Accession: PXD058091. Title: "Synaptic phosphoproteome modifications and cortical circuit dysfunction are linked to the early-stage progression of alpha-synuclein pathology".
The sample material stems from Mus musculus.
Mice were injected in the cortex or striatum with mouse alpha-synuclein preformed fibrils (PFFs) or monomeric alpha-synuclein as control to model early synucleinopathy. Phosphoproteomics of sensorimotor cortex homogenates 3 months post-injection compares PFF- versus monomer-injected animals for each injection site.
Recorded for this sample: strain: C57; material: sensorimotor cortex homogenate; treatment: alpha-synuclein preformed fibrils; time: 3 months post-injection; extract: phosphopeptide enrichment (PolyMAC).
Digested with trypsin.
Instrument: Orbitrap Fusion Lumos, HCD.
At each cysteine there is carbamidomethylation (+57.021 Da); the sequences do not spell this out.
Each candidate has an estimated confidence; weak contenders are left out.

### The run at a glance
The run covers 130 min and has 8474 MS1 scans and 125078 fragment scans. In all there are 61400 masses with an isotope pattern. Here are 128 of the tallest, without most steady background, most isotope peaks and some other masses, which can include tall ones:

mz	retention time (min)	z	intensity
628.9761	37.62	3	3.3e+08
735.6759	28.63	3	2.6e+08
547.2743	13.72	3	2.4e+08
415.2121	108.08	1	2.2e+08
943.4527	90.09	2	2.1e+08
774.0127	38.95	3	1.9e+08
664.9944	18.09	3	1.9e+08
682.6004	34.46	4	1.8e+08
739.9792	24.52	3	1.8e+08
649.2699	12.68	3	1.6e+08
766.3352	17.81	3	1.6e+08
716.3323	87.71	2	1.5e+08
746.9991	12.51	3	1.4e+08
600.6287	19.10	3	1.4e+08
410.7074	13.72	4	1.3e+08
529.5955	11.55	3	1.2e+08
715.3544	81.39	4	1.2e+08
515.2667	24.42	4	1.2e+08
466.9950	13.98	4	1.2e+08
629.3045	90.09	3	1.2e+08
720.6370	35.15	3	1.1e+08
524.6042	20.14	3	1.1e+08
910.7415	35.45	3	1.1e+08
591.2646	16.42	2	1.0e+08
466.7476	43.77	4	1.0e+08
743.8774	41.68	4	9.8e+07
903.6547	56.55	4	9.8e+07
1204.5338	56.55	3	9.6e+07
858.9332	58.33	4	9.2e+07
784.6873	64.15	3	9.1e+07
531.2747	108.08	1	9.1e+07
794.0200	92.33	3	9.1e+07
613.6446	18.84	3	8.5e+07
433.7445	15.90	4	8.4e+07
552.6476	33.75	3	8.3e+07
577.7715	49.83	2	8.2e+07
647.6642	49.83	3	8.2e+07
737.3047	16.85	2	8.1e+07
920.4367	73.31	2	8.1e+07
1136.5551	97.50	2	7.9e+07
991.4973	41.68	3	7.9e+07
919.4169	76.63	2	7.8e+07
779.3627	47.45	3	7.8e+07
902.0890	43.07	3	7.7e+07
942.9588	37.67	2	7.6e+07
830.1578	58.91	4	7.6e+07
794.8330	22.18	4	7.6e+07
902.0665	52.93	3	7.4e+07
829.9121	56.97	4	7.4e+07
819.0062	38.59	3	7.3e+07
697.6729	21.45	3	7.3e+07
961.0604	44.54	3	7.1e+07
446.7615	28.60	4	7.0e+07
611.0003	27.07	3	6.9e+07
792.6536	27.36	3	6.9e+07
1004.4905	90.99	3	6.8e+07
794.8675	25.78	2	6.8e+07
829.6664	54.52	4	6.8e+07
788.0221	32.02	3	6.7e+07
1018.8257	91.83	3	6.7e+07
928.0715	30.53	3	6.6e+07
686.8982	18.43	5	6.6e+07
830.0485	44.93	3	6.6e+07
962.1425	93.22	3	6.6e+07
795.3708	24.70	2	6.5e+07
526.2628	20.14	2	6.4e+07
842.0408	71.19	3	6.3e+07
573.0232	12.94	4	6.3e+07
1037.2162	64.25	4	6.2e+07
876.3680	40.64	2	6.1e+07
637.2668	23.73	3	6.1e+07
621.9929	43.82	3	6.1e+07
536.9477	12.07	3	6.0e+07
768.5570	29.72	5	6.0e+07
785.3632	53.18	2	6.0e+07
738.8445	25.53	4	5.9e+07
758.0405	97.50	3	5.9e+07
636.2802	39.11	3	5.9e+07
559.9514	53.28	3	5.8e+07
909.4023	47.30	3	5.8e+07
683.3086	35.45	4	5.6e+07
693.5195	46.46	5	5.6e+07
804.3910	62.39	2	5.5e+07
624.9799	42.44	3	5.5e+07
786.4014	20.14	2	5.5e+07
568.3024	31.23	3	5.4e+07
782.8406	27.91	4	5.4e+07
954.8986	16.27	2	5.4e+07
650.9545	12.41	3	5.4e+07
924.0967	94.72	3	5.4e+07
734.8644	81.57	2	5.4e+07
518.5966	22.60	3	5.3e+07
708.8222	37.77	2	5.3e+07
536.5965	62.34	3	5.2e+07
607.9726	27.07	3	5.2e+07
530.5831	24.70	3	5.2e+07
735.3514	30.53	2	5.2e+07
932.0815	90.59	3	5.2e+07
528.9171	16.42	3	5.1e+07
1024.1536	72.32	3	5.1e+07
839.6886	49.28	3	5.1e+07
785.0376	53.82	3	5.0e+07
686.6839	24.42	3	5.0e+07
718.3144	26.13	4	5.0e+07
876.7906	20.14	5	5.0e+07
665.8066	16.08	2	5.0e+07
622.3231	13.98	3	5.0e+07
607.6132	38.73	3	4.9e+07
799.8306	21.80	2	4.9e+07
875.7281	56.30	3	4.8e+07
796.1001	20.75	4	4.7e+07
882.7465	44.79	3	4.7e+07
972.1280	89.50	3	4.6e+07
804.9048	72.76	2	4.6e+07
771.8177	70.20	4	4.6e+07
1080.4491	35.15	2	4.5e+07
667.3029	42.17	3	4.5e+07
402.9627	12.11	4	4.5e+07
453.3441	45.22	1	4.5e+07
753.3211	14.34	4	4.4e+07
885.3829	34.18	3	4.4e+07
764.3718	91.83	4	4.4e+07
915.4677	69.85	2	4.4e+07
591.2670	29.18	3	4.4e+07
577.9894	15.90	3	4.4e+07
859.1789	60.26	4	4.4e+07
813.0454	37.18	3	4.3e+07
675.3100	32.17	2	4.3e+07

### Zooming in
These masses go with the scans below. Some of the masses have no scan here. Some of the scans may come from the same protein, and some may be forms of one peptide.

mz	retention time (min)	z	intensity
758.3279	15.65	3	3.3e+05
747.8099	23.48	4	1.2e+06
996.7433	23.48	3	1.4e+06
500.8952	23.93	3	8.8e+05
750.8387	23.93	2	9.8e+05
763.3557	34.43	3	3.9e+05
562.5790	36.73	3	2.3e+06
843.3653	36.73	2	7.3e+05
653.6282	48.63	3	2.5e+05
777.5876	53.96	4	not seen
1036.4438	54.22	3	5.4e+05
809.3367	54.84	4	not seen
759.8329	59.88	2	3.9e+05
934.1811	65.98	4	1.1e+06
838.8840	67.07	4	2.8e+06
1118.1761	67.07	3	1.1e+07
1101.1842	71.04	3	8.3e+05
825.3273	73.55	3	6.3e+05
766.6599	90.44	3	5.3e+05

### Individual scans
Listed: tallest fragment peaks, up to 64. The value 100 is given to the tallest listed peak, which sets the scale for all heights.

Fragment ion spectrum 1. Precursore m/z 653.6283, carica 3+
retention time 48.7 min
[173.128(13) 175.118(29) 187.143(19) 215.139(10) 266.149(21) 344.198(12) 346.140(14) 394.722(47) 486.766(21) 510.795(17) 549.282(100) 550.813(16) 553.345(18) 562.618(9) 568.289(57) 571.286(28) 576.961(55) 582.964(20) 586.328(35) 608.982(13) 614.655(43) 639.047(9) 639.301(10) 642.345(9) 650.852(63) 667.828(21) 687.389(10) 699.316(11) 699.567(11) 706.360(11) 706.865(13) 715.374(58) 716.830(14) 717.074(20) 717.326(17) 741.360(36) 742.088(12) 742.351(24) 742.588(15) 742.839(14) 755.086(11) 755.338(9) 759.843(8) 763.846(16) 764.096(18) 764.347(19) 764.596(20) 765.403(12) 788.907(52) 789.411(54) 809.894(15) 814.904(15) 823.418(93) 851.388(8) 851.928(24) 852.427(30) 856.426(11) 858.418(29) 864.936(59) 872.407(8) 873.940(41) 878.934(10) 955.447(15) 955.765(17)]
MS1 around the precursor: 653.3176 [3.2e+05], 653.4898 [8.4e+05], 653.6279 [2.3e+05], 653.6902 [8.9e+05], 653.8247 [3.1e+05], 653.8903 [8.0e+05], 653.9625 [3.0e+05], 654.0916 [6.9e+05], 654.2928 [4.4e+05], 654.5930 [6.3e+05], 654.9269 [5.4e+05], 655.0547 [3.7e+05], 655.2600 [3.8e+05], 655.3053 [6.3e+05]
Peak assignments: 175.118 is y1 | 687.389 is y5 | 344.198 is y5++ | 394.722 is y6++ | 667.828 is y11++ | 741.360 is y12++ | 809.894 is y13++ | 858.418 is y14++
Assignment: Y[+79.9663]PHFTCAVDTENIRR
Confidence: 0.85
From: Guanine nucleotide-binding protein G(s) subunit alpha isoforms XLas (Gnas, Q6R0H7) (or a close relative)

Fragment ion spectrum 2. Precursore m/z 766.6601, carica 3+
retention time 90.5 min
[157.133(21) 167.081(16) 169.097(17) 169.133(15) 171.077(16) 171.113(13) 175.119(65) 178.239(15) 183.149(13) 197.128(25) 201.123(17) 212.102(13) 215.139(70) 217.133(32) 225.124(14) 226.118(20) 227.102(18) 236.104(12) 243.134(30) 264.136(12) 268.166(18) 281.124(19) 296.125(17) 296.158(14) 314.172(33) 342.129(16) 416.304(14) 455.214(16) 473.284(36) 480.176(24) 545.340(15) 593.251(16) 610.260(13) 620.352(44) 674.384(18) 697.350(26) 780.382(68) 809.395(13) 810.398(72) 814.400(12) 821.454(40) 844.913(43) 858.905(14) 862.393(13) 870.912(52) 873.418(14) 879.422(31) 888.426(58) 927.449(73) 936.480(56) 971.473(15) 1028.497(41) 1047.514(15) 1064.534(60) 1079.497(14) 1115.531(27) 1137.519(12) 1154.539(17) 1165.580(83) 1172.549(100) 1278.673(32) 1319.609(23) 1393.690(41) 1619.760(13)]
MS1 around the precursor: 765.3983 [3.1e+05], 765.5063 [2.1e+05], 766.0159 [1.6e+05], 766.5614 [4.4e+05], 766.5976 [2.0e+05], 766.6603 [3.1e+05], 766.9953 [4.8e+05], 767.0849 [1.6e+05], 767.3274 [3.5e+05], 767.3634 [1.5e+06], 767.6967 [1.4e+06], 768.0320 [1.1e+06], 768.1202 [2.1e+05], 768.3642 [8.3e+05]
Peak assignments: 175.119 is y1 | 473.284 is y4 | 620.352 is y5 | 780.382 is y6 | 927.449 is y7 | 1028.497 is y8 | 1115.531 is y9 | 1172.549 is y10 | 1319.609 is y11 | 1154.539 is y10-H2O
Assignment: SSS[+79.9663]PNNTNPFGSTFCFGLQR
Confidence: 0.50
Other candidates: SSSPNNT[+79.9663]NPFGSTFCFGLQR (0.15); S[+79.9663]SSPNNTNPFGSTFCFGLQR (0.15); SS[+79.9663]SPNNTNPFGSTFCFGLQR (0.15)
The doubt is over which residue is modified.
From: Phagosome assembly factor 1 (Phaf1, Q922R1)

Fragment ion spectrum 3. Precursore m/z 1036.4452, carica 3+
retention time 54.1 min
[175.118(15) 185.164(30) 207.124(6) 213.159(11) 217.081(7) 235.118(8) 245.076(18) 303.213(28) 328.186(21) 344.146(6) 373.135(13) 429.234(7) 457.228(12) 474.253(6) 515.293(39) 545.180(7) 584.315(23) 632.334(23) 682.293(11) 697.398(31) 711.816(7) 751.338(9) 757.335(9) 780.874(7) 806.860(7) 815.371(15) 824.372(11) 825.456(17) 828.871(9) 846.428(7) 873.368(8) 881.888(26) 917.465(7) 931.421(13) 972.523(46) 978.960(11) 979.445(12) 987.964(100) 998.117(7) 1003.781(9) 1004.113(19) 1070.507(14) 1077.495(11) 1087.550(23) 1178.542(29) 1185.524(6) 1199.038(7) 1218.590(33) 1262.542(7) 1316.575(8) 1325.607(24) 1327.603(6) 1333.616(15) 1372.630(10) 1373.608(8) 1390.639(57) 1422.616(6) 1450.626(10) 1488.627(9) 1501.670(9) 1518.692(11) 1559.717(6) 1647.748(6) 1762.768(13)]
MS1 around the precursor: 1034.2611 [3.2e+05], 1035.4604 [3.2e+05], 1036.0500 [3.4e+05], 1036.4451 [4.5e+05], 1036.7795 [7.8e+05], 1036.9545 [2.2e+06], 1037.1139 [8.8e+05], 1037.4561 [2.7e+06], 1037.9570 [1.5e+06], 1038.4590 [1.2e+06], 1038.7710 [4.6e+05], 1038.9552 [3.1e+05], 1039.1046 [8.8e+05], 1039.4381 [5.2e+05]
Peak assignments: 175.118 is y1 | 632.334 is y5 | 846.428 is y7 | 917.465 is y8 | 1077.495 is y9 | 1178.542 is y10 | 1325.607 is y11 | 1559.717 is y13 | 1003.781 is precursor-H3PO4+++ | 1004.113 is precursor-H3PO4+++ isotope
Assignment: IS[+79.9663]TASGDGRHYCYPHFTCAVDTENIR
Confidence: 0.30
Other candidates: ISTAS[+79.9663]GDGRHYCYPHFTCAVDTENIR (0.25); IST[+79.9663]ASGDGRHYCYPHFTCAVDTENIR (0.15); ISTASGDGRHY[+79.9663]CYPHFTCAVDTENIR (0.10)
The doubt is over which residue is modified.
From: Guanine nucleotide-binding protein G(s) subunit alpha isoforms XLas (Gnas, Q6R0H7), if the peptide is right

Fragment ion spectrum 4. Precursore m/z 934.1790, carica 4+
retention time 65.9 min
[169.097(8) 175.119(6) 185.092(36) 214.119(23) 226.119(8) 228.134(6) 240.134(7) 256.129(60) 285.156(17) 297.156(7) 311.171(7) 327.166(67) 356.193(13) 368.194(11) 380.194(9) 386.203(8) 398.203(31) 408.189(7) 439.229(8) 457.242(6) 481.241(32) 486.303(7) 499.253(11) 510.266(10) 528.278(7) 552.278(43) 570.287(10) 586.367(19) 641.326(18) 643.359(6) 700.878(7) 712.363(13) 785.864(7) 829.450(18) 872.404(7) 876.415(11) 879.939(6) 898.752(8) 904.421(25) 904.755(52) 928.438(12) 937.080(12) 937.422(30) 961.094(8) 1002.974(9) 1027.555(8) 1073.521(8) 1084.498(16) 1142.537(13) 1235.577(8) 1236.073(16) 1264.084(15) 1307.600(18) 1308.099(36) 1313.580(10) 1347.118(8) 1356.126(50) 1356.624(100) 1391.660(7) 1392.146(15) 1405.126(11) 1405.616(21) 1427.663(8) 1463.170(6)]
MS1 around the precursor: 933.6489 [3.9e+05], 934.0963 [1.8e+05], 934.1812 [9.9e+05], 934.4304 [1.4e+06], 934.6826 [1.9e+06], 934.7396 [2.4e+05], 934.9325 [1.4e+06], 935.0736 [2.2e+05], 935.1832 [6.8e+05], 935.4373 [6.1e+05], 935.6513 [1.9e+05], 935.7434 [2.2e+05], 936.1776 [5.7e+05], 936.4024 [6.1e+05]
Peak assignments: 175.119 is y1 | 586.367 is y5 | 829.450 is y7 | 1073.521 is y9 | 1405.126 is y26++ | 937.080 is y26+++ | 185.092 is b2 | 256.129 is b3 | 327.166 is b4 | 398.203 is b5 | 499.253 is b6 | 570.287 is b7 | 641.326 is b8 | 712.363 is b9 | 1142.537 is y10-H3PO4 | 1235.577 is y23-H3PO4++ | 1264.084 is y24-H3PO4++ | 1307.600 is y25-H3PO4++ | 1356.126 is y26-H3PO4++ | 1391.660 is y27-H3PO4++ | 380.194 is b5-H2O | 481.241 is b6-H2O | 552.278 is b7-H2O | 228.134 is a3 | 169.097 is internal AP | 214.119 is internal AAA | 240.134 is internal AAP | 285.156 is internal AAAA | 311.171 is internal AAAP | 528.278 is internal EERL | 937.422 is y26+++ isotope | 1236.073 is y23-H3PO4++ isotope | 1308.099 is y25-H3PO4++ isotope | 1356.624 is y26-H3PO4++ isotope | 1405.616 is y26++ isotope
Assignment: [+42.0106]-AAAAATAAAAAAPSGGGGGGEEERLEEKS[+79.9663]EDQDLQGLR
Confidence: 0.90
From: Isoform B of Methyl-CpG-binding protein 2 (Mecp2, Q9Z2D6-2) (or a close relative)

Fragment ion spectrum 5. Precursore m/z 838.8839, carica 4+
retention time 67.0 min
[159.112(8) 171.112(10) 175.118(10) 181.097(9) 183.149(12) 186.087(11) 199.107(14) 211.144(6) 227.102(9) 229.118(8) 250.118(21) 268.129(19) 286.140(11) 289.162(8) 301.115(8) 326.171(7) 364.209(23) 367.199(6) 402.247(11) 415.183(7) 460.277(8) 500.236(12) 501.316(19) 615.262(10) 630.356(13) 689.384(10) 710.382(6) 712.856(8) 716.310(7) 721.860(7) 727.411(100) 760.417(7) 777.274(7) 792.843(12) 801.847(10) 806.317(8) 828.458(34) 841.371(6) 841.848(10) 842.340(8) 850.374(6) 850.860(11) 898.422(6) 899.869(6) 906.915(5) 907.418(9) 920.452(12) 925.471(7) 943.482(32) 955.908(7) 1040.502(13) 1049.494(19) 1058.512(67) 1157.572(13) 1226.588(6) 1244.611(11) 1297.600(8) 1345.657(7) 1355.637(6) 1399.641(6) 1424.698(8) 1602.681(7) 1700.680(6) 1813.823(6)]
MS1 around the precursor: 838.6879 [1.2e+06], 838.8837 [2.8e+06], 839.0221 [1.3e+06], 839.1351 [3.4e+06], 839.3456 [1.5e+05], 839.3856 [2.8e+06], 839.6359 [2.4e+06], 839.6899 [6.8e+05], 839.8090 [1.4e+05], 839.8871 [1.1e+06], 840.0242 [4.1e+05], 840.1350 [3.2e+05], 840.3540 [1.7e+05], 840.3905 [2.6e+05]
Peak assignments: 175.118 is y1 | 289.162 is y2 | 402.247 is y3 | 501.316 is y4 | 630.356 is y5 | 727.411 is y6 | 364.209 is y6++ | 828.458 is y7 | 943.482 is y8 | 1058.512 is y9 | 1157.572 is y10 | 1244.611 is y11 | 1345.657 is y12 | 721.860 is y13++ | 229.118 is b2 | 286.140 is b3 | 415.183 is b4 | 1700.680 is b16 | 955.908 is b18++ | 710.382 is y6-NH3 | 925.471 is y8-H2O | 1040.502 is y9-H2O | 1226.588 is y11-H2O | 1424.698 is y13-H2O | 712.856 is y13-H2O++ | 268.129 is b3-H2O | 806.317 is b15-H2O++ | 1602.681 is b16-H3PO4 | 801.847 is b16-H3PO4++ | 850.374 is b17-H3PO4++ | 906.915 is b18-H3PO4++ | 1049.494 is b21-H3PO4++ | 171.112 is internal PT-CO | 181.097 is internal PT-H2O | 183.149 is internal PL-CO | 199.107 is internal PT | 211.144 is internal PL | 227.102 is internal PE | 326.171 is internal PEV | 500.236 is internal PTSVD | 615.262 is internal PTSVDD | 907.418 is b18-H3PO4++ isotope
Assignment: LDGETAS[+79.9663]DSESRAETAPLPTSVDDTPEVLNR
Confidence: 0.30
Other candidates: LDGETASDS[+79.9663]ESRAETAPLPTSVDDTPEVLNR (0.25); LDGETASDSES[+79.9663]RAETAPLPTSVDDTPEVLNR (0.20); LDGET[+79.9663]ASDSESRAETAPLPTSVDDTPEVLNR (0.10)
The doubt is over which residue is modified.
From: Phosphatidate cytidylyltransferase 2 (Cds2, Q99L43)

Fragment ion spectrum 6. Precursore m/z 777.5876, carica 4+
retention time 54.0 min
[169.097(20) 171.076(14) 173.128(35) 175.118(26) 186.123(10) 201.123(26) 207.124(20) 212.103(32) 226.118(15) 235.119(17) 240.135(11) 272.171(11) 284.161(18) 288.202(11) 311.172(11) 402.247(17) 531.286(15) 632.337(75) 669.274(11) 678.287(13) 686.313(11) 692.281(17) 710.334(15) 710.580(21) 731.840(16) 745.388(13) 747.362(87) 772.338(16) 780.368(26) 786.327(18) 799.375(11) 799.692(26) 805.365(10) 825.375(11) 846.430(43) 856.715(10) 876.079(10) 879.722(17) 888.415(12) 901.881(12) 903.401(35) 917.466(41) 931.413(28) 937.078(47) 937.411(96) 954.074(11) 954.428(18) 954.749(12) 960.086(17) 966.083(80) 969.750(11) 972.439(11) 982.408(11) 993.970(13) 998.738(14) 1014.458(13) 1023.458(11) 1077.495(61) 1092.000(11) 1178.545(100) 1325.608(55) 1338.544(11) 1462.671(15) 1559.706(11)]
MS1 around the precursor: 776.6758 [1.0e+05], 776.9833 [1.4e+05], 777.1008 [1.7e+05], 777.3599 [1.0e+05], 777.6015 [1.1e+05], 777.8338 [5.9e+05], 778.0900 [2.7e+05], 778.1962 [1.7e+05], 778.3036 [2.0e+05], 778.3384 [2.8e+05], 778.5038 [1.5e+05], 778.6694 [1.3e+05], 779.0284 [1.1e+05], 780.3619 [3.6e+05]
Peak assignments: 175.118 is y1 | 288.202 is y2 | 402.247 is y3 | 531.286 is y4 | 632.337 is y5 | 747.362 is y6 | 846.430 is y7 | 917.466 is y8 | 1077.495 is y9 | 1178.545 is y10 | 1325.608 is y11 | 1462.671 is y12 | 731.840 is y12++ | 1559.706 is y13 | 780.368 is y13++ | 1023.458 is y16++ | 856.715 is y21+++ | 969.750 is y24+++ | 998.738 is y25+++ | 201.123 is b2 | 284.161 is b3-H3PO4 | 173.128 is a2 | 207.124 is internal PH-CO | 235.119 is internal PH
Assignment: IST[+79.9663]ASGDGRHYCYPHFTCAVDTENIR
Confidence: 0.35
Other candidates: ISTAS[+79.9663]GDGRHYCYPHFTCAVDTENIR (0.35); ISTASGDGRHYCY[+79.9663]PHFTCAVDTENIR (0.15); ISTASGDGRHY[+79.9663]CYPHFTCAVDTENIR (0.05)
The doubt is over which residue is modified.
From: Guanine nucleotide-binding protein G(s) subunit alpha isoforms XLas (Gnas, Q6R0H7)

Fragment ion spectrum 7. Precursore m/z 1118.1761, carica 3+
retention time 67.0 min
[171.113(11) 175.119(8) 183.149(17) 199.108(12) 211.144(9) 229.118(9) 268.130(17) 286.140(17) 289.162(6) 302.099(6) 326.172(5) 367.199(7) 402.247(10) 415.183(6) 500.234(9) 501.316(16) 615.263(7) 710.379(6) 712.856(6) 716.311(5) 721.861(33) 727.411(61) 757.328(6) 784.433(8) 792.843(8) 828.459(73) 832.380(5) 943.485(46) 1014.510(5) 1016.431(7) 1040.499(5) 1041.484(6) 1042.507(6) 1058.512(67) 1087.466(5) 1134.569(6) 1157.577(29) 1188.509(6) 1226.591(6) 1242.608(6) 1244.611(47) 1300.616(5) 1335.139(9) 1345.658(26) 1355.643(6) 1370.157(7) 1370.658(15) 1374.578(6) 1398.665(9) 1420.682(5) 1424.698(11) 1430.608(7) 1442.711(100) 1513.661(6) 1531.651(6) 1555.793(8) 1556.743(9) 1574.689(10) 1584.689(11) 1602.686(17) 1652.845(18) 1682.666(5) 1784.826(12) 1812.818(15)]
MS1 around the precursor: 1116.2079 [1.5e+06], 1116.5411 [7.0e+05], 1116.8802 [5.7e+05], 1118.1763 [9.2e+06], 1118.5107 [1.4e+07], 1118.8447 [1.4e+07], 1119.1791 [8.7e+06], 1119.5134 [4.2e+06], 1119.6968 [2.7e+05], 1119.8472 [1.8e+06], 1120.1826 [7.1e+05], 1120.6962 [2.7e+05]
Peak assignments: 175.119 is y1 | 289.162 is y2 | 402.247 is y3 | 501.316 is y4 | 727.411 is y6 | 828.459 is y7 | 943.485 is y8 | 1058.512 is y9 | 1157.577 is y10 | 1244.611 is y11 | 1345.658 is y12 | 1442.711 is y13 | 721.861 is y13++ | 1555.793 is y14 | 1652.845 is y15 | 1134.569 is y21++ | 1242.608 is y23++ | 229.118 is b2 | 286.140 is b3 | 415.183 is b4 | 710.379 is y6-NH3 | 1040.499 is y9-H2O | 1041.484 is y9-NH3 | 1226.591 is y11-H2O | 1424.698 is y13-H2O | 712.856 is y13-H2O++ | 1370.157 is y26-H3PO4++ | 1420.682 is y27-H3PO4++ | 268.130 is b3-H2O | 1430.608 is b14-H3PO4 | 1531.651 is b15-H3PO4 | 1602.686 is b16-H3PO4 | 1682.666 is b16-H2O | 1812.818 is b18-H3PO4 | 171.113 is internal PT-CO | 183.149 is internal PL-CO | 199.108 is internal PT | 211.144 is internal PL | 302.099 is internal DGE | 326.172 is internal PEV | 500.234 is internal PTSVD | 615.263 is internal PTSVDD | 1370.658 is y26-H3PO4++ isotope
Assignment: LDGETAS[+79.9663]DSESRAETAPLPTSVDDTPEVLNR
Confidence: 0.85
Other candidates: LDGETASDS[+79.9663]ESRAETAPLPTSVDDTPEVLNR (0.05); LDGET[+79.9663]ASDSESRAETAPLPTSVDDTPEVLNR (0.05)
The doubt is over which residue is modified.
From: Phosphatidate cytidylyltransferase 2 (Cds2, Q99L43)

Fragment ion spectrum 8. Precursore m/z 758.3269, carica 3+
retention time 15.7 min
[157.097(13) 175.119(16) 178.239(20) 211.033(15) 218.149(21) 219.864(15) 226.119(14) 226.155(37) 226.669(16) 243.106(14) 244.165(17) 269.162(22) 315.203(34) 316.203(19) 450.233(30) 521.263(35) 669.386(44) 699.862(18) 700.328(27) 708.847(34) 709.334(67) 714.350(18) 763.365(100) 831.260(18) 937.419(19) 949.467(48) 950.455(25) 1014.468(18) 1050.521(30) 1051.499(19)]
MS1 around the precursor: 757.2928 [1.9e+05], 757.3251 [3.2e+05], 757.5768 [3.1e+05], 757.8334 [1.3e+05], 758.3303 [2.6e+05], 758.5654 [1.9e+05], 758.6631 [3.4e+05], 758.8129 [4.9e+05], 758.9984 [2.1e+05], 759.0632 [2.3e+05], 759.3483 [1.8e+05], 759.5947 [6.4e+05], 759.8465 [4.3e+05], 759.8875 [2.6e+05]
Peak assignments: 175.119 is y1 | 450.233 is y4 | 521.263 is y5 | 763.365 is y7 | 949.467 is y9 | 1050.521 is y10 | 709.334 is y13++
Assignment: KEDS[+79.9663]KTSTS[+79.9663]VTSVNQASTSR
Confidence: 0.15
Other candidates: KEDSKTS[+79.9663]TS[+79.9663]VTSVNQASTSR (0.15); KEDS[+79.9663]KTS[+79.9663]TSVTSVNQASTSR (0.10); KEDSKTST[+79.9663]S[+79.9663]VTSVNQASTSR (0.05)
The doubt is over which residue is modified.
From: Gamma-aminobutyric acid type B receptor subunit 2 (Gabbr2, Q80T41), if the peptide is right

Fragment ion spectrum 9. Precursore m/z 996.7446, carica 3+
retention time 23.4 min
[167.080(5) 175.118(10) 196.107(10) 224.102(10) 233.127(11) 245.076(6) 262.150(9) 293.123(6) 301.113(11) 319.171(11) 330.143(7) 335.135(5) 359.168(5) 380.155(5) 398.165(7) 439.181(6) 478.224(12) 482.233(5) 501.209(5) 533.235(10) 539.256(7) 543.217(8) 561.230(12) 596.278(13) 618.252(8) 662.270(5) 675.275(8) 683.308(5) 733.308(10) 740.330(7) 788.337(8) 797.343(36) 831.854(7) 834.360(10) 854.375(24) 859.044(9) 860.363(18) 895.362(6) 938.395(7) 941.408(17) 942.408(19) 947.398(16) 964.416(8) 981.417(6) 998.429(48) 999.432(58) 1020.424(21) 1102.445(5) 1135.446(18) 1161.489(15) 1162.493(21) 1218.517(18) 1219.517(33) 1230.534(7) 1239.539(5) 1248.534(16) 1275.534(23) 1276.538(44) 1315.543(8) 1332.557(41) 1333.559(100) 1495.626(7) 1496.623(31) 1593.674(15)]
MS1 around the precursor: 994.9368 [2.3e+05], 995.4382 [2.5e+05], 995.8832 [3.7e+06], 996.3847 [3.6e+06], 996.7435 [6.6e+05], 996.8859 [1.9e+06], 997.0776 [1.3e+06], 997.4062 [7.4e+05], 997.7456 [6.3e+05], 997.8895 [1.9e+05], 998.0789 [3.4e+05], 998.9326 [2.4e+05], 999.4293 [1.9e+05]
Peak assignments: 175.118 is y1 | 262.150 is y2 | 478.224 is y4 | 245.076 is b2 | 964.416 is b18++ | 662.270 is y6-H3PO4 | 733.308 is y7-H3PO4 | 834.360 is y8-H3PO4 | 1020.424 is y10-H3PO4 | 1135.446 is y11-H3PO4 | 1248.534 is y12-H3PO4 | 1239.539 is y23-H3PO4++
Assignment: EDAPPEDKESESEAKLDGETAS[+79.9663]DSESR
Confidence: 0.85
From: Phosphatidate cytidylyltransferase 2 (Cds2, Q99L43)

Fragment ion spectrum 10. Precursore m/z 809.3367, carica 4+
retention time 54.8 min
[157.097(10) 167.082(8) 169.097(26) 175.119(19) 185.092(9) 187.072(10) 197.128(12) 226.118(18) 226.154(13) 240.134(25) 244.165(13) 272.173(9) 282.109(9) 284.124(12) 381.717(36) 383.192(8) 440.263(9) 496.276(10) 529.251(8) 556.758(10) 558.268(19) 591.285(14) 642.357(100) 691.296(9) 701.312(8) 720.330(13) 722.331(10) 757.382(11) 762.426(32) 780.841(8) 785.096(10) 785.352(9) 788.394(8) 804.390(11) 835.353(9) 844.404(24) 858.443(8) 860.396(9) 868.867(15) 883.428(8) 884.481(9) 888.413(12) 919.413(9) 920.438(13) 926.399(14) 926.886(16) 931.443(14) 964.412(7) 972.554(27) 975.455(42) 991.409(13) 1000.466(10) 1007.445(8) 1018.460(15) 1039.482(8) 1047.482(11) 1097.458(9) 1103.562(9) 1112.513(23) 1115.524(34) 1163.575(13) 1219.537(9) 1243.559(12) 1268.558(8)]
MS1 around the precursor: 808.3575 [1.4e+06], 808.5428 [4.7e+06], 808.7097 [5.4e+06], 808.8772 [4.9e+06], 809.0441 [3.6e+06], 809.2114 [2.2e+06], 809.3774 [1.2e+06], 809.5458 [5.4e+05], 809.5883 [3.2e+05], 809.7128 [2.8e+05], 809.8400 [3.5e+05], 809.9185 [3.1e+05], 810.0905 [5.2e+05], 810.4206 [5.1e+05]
Peak assignments: 175.119 is y1 | 642.357 is y5 | 757.382 is y6 | 888.413 is y7 | 975.455 is y8 | 1112.513 is y9 | 556.758 is y9++ | 1243.559 is y10 | 868.867 is y15++ | 926.399 is y16++ | 157.097 is b2 | 529.251 is b5 | 383.192 is b4-NH3
Assignment: VGDKEKAS[+79.9663]ETEEN[+0.9840]GSDSFMHSMDPQLER
Confidence: 0.90
From: Dynamin-1 (Dnm1, P39053)

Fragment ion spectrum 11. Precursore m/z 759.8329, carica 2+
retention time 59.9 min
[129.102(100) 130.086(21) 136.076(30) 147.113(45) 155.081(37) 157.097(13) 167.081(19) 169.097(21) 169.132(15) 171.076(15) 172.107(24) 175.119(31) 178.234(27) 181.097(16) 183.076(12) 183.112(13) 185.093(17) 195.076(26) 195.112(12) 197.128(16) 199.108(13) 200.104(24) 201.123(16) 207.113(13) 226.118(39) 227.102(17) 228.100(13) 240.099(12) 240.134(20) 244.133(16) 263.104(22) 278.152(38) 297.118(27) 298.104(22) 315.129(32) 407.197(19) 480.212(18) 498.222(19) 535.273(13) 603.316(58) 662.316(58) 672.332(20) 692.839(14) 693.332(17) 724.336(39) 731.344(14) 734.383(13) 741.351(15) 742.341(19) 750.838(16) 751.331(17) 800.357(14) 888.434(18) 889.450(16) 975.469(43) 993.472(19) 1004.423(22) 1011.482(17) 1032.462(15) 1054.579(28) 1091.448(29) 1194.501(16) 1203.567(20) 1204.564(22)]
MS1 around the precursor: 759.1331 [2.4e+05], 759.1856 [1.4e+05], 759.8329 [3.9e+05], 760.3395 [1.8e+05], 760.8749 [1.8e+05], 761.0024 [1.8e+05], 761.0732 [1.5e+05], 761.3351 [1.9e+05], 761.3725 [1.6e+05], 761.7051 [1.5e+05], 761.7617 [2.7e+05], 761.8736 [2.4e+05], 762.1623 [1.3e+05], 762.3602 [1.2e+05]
Peak assignments: 147.113 is y1 | 278.152 is y2 | 407.197 is y3 | 603.316 is y5 | 1004.423 is y8 | 1091.448 is y9 | 200.104 is b2 | 315.129 is b3 | 662.316 is b6 | 129.102 is y1-H2O | 130.086 is y1-NH3 | 672.332 is y6-H3PO4 | 993.472 is y9-H3PO4 | 183.076 is b2-NH3 | 297.118 is b3-H2O | 298.104 is b3-NH3 | 498.222 is b5-NH3 | 731.344 is b7-H2O | 172.107 is a2
Assignment: QADLSFSS[+79.9663]PVEMK
Confidence: 0.95
Other candidates: QADLSFS[+79.9663]SPVEMK (0.05)
The doubt is over which residue is modified.
From: Heterogeneous nuclear ribonucleoproteins C1/C2 (Hnrnpc, Q9Z204)

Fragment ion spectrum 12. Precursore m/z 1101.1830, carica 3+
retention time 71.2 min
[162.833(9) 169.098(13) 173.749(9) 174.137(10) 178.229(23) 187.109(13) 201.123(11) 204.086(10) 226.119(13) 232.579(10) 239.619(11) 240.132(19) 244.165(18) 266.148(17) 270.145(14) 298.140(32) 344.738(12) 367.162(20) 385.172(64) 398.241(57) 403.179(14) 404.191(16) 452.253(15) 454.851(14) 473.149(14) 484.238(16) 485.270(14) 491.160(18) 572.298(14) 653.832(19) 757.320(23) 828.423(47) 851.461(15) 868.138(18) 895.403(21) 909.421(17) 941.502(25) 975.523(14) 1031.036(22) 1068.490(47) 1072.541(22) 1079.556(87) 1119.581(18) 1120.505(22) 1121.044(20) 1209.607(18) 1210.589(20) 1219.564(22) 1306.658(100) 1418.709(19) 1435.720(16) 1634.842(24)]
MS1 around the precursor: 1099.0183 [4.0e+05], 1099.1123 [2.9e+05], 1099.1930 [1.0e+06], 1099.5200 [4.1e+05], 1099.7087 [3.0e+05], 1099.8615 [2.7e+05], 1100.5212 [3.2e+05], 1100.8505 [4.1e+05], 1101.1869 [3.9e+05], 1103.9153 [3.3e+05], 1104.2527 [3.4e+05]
Peak assignments: nothing assigned
Assignment: no reliable match

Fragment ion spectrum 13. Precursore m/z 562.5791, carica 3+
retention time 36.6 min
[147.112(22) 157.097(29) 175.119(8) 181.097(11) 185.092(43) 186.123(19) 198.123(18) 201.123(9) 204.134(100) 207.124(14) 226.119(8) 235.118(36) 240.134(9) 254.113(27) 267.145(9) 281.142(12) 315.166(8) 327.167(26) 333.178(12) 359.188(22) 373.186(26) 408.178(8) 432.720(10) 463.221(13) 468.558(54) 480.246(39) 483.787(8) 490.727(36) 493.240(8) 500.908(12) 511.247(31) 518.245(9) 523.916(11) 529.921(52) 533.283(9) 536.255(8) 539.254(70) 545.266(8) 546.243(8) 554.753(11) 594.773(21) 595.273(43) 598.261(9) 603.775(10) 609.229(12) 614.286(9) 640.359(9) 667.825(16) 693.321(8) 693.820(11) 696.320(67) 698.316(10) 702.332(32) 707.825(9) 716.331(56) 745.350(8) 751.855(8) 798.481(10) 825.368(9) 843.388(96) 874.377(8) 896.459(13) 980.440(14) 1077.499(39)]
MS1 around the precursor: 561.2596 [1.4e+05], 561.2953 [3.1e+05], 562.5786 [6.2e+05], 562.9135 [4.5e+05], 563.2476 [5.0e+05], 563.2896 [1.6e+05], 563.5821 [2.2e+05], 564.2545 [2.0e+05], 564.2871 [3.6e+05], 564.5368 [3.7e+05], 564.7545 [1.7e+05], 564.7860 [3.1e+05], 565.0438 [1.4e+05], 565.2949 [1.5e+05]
Peak assignments: 147.112 is y1 | 204.134 is y2 | 333.178 is y3 | 480.246 is y4 | 595.273 is y5 | 696.320 is y6 | 843.388 is y7 | 980.440 is y8 | 490.727 is y8++ | 1077.499 is y9 | 539.254 is y9++ | 603.775 is y10++ | 667.825 is y11++ | 185.092 is b2 | 609.229 is b5 | 186.123 is y2-H2O | 315.166 is y3-H2O | 463.221 is y4-NH3 | 825.368 is y7-H2O | 594.773 is y10-H2O++ | 702.332 is y12-H3PO4++ | 254.113 is b3-H3PO4 | 511.247 is b5-H3PO4 | 373.186 is b7-H3PO4++ | 554.753 is b10-H3PO4++ | 157.097 is a2 | 529.921 is precursor-H3PO4+++ | 207.124 is internal PH-CO | 235.118 is internal PH | 598.261 is internal PHFTD
Assignment: SPS[+79.9663]KEPHFTDFEGK
Confidence: 0.90
Other candidates: S[+79.9663]PSKEPHFTDFEGK (0.05)
The doubt is over which residue is modified.
From: Sodium-coupled neutral amino acid transporter 3 (Slc38a3, Q9DCP2)

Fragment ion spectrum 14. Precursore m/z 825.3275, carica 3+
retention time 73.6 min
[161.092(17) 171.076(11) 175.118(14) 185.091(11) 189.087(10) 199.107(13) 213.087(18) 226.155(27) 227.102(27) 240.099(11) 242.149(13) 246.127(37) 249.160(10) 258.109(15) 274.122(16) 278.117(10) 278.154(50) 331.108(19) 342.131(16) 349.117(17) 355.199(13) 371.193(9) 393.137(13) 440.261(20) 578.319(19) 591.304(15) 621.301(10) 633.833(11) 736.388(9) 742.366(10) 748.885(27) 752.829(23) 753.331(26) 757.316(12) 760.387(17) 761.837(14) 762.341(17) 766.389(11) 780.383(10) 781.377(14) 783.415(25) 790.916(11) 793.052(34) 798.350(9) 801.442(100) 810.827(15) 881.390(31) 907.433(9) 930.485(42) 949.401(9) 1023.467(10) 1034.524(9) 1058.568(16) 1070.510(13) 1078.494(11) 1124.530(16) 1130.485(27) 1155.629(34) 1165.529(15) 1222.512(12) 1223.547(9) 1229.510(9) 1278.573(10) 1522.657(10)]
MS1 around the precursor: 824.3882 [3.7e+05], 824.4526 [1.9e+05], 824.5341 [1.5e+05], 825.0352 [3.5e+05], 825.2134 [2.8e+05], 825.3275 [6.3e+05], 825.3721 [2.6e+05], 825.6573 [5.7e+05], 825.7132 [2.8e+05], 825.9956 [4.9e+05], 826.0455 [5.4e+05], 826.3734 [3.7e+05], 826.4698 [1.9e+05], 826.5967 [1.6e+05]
Peak assignments: 278.154 is y2 | 621.301 is y5 | 810.827 is y13++ | 189.087 is b2 | 349.117 is b3 | 1078.494 is y9-H3PO4 | 1165.529 is y10-H3PO4 | 1522.657 is y13-H3PO4 | 761.837 is y13-H3PO4++ | 171.076 is b2-H2O | 331.108 is b3-H2O | 161.092 is a2 | 762.341 is y13-H3PO4++ isotope
Assignment: TSCLYNDPEMSS[+79.9663]MEKDIDMK
Confidence: 0.75
Other candidates: TSCLYNDPEMS[+79.9663]SMEKDIDMK (0.15)
The doubt is over which residue is modified.
From: Protein prune homolog 2 (Prune2, Q52KR3)

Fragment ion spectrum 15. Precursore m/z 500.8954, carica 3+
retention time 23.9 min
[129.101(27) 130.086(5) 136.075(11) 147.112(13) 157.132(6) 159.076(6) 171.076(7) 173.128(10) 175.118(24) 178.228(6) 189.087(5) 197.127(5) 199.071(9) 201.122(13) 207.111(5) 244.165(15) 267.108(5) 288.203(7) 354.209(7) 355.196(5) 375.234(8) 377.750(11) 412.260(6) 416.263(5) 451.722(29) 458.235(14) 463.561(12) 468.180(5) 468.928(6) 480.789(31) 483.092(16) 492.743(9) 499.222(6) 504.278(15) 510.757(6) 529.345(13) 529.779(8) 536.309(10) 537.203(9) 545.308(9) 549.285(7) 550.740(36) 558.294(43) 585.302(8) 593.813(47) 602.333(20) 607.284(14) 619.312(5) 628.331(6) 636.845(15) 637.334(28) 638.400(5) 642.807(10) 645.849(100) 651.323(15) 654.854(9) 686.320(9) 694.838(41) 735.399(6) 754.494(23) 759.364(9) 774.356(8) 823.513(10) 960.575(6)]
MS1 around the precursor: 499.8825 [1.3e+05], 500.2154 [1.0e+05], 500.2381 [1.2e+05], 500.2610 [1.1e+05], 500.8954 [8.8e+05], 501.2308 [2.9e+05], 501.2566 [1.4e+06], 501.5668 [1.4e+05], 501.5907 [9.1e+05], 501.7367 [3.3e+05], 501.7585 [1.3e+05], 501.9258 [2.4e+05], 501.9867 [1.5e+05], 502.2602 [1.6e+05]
Peak assignments: 175.118 is y1 | 288.203 is y2 | 375.234 is y3 | 504.278 is y4 | 619.312 is y5 | 550.740 is y9++ | 607.284 is y10++ | 642.807 is y11++ | 686.320 is y12++ | 759.364 is y7-H3PO4 | 458.235 is y8-H3PO4++ | 558.294 is y10-H3PO4++ | 593.813 is y11-H3PO4++ | 637.334 is y12-H3PO4++ | 199.071 is b2-H2O | 189.087 is a2
Assignment: ESALSRAS[+79.9663]DESLR
Confidence: 0.95
From: Sodium-dependent phosphate transporter 2 (Slc20a2, Q80UP8)

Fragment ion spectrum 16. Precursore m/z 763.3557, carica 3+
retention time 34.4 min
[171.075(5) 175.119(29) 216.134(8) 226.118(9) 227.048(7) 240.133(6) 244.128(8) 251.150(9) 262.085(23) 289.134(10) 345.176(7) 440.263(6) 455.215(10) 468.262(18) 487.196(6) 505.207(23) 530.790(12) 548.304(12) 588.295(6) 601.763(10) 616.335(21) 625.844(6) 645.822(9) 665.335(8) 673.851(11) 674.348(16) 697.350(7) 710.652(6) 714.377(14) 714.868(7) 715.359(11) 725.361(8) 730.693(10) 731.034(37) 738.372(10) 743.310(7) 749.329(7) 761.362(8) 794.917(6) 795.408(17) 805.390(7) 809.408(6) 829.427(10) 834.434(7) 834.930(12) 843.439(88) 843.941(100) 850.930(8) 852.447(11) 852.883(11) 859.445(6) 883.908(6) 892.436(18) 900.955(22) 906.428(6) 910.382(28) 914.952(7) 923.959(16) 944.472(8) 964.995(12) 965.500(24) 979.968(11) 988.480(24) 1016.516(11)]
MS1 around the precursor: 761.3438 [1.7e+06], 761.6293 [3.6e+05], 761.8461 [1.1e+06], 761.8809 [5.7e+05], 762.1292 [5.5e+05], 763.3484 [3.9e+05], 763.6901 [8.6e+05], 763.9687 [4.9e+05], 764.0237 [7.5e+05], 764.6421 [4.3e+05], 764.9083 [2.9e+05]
Peak assignments: 175.119 is y1 | 468.262 is y7++ | 892.436 is y14++ | 262.085 is b2 | 505.207 is b4 | 616.335 is y10-H3PO4++ | 673.851 is y11-H3PO4++ | 738.372 is y12-H3PO4++ | 794.917 is y13-H3PO4++ | 843.439 is y14-H3PO4++ | 883.908 is y14-NH3++ | 900.955 is y15-H3PO4++ | 964.995 is y16-H3PO4++ | 487.196 is b4-H2O | 730.693 is precursor-H3PO4+++ | 455.215 is internal DPIE | 674.348 is y11-H3PO4++ isotope | 843.941 is y14-H3PO4++ isotope | 965.500 is y16-H3PO4++ isotope
Assignment: TCKDPIEDINS[+79.9663]PEHIQRR
Confidence: 0.99
From: Gamma-aminobutyric acid type B receptor subunit 2 (Gabbr2, Q80T41)

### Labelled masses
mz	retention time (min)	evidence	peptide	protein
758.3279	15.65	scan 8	KEDS[+79.9663]KTSTS[+79.9663]VTSVNQASTSR (only a guess)	Gabbr2, if the peptide is right
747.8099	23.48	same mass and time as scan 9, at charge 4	EDAPPEDKESESEAKLDGETAS[+79.9663]DSESR	Cds2
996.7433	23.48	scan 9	EDAPPEDKESESEAKLDGETAS[+79.9663]DSESR	Cds2
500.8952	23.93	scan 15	ESALSRAS[+79.9663]DESLR	Slc20a2
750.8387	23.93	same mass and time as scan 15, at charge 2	ESALSRAS[+79.9663]DESLR	Slc20a2
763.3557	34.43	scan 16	TCKDPIEDINS[+79.9663]PEHIQRR	Gabbr2
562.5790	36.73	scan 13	SPS[+79.9663]KEPHFTDFEGK (site uncertain)	Slc38a3
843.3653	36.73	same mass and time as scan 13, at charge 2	SPS[+79.9663]KEPHFTDFEGK (site uncertain)	Slc38a3
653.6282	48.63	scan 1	Y[+79.9663]PHFTCAVDTENIRR	Gnas (or a close relative)
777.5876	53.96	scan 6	IST[+79.9663]ASGDGRHYCYPHFTCAVDTENIR (site uncertain)	Gnas
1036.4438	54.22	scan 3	IS[+79.9663]TASGDGRHYCYPHFTCAVDTENIR (only a guess)	Gnas, if the peptide is right
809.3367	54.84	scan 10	VGDKEKAS[+79.9663]ETEEN[+0.9840]GSDSFMHSMDPQLER	Dnm1
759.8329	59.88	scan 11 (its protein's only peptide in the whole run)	QADLSFSS[+79.9663]PVEMK (site uncertain)	Hnrnpc (rests on one peptide)
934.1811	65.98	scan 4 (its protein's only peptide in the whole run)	[+42.0106]-AAAAATAAAAAAPSGGGGGGEEERLEEKS[+79.9663]EDQDLQGLR	Mecp2 (or a close relative) (rests on one peptide)
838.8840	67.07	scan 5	LDGETAS[+79.9663]DSESRAETAPLPTSVDDTPEVLNR (site uncertain)	Cds2
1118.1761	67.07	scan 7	LDGETAS[+79.9663]DSESRAETAPLPTSVDDTPEVLNR (site uncertain)	Cds2
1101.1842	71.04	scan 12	unlabelled	-
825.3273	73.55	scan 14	TSCLYNDPEMSS[+79.9663]MEKDIDMK (site uncertain)	Prune2
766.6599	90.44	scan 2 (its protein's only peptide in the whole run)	SSS[+79.9663]PNNTNPFGSTFCFGLQR (site uncertain)	Phaf1 (rests on one peptide)

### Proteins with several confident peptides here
- Scans 1 and 6: 2 peptides of Guanine nucleotide-binding protein G(s) subunit alpha isoforms XLas (Gnas, Q6R0H7). These scans cover residues 1087-1113 of its 1133 residues. 1 of the peptides could also come from a close relative. Scan 3 may belong here too.
- Scans 5, 7 and 9: 2 peptides of Phosphatidate cytidylyltransferase 2 (Cds2, Q99L43). These scans cover residues 11-56 of its 444 residues.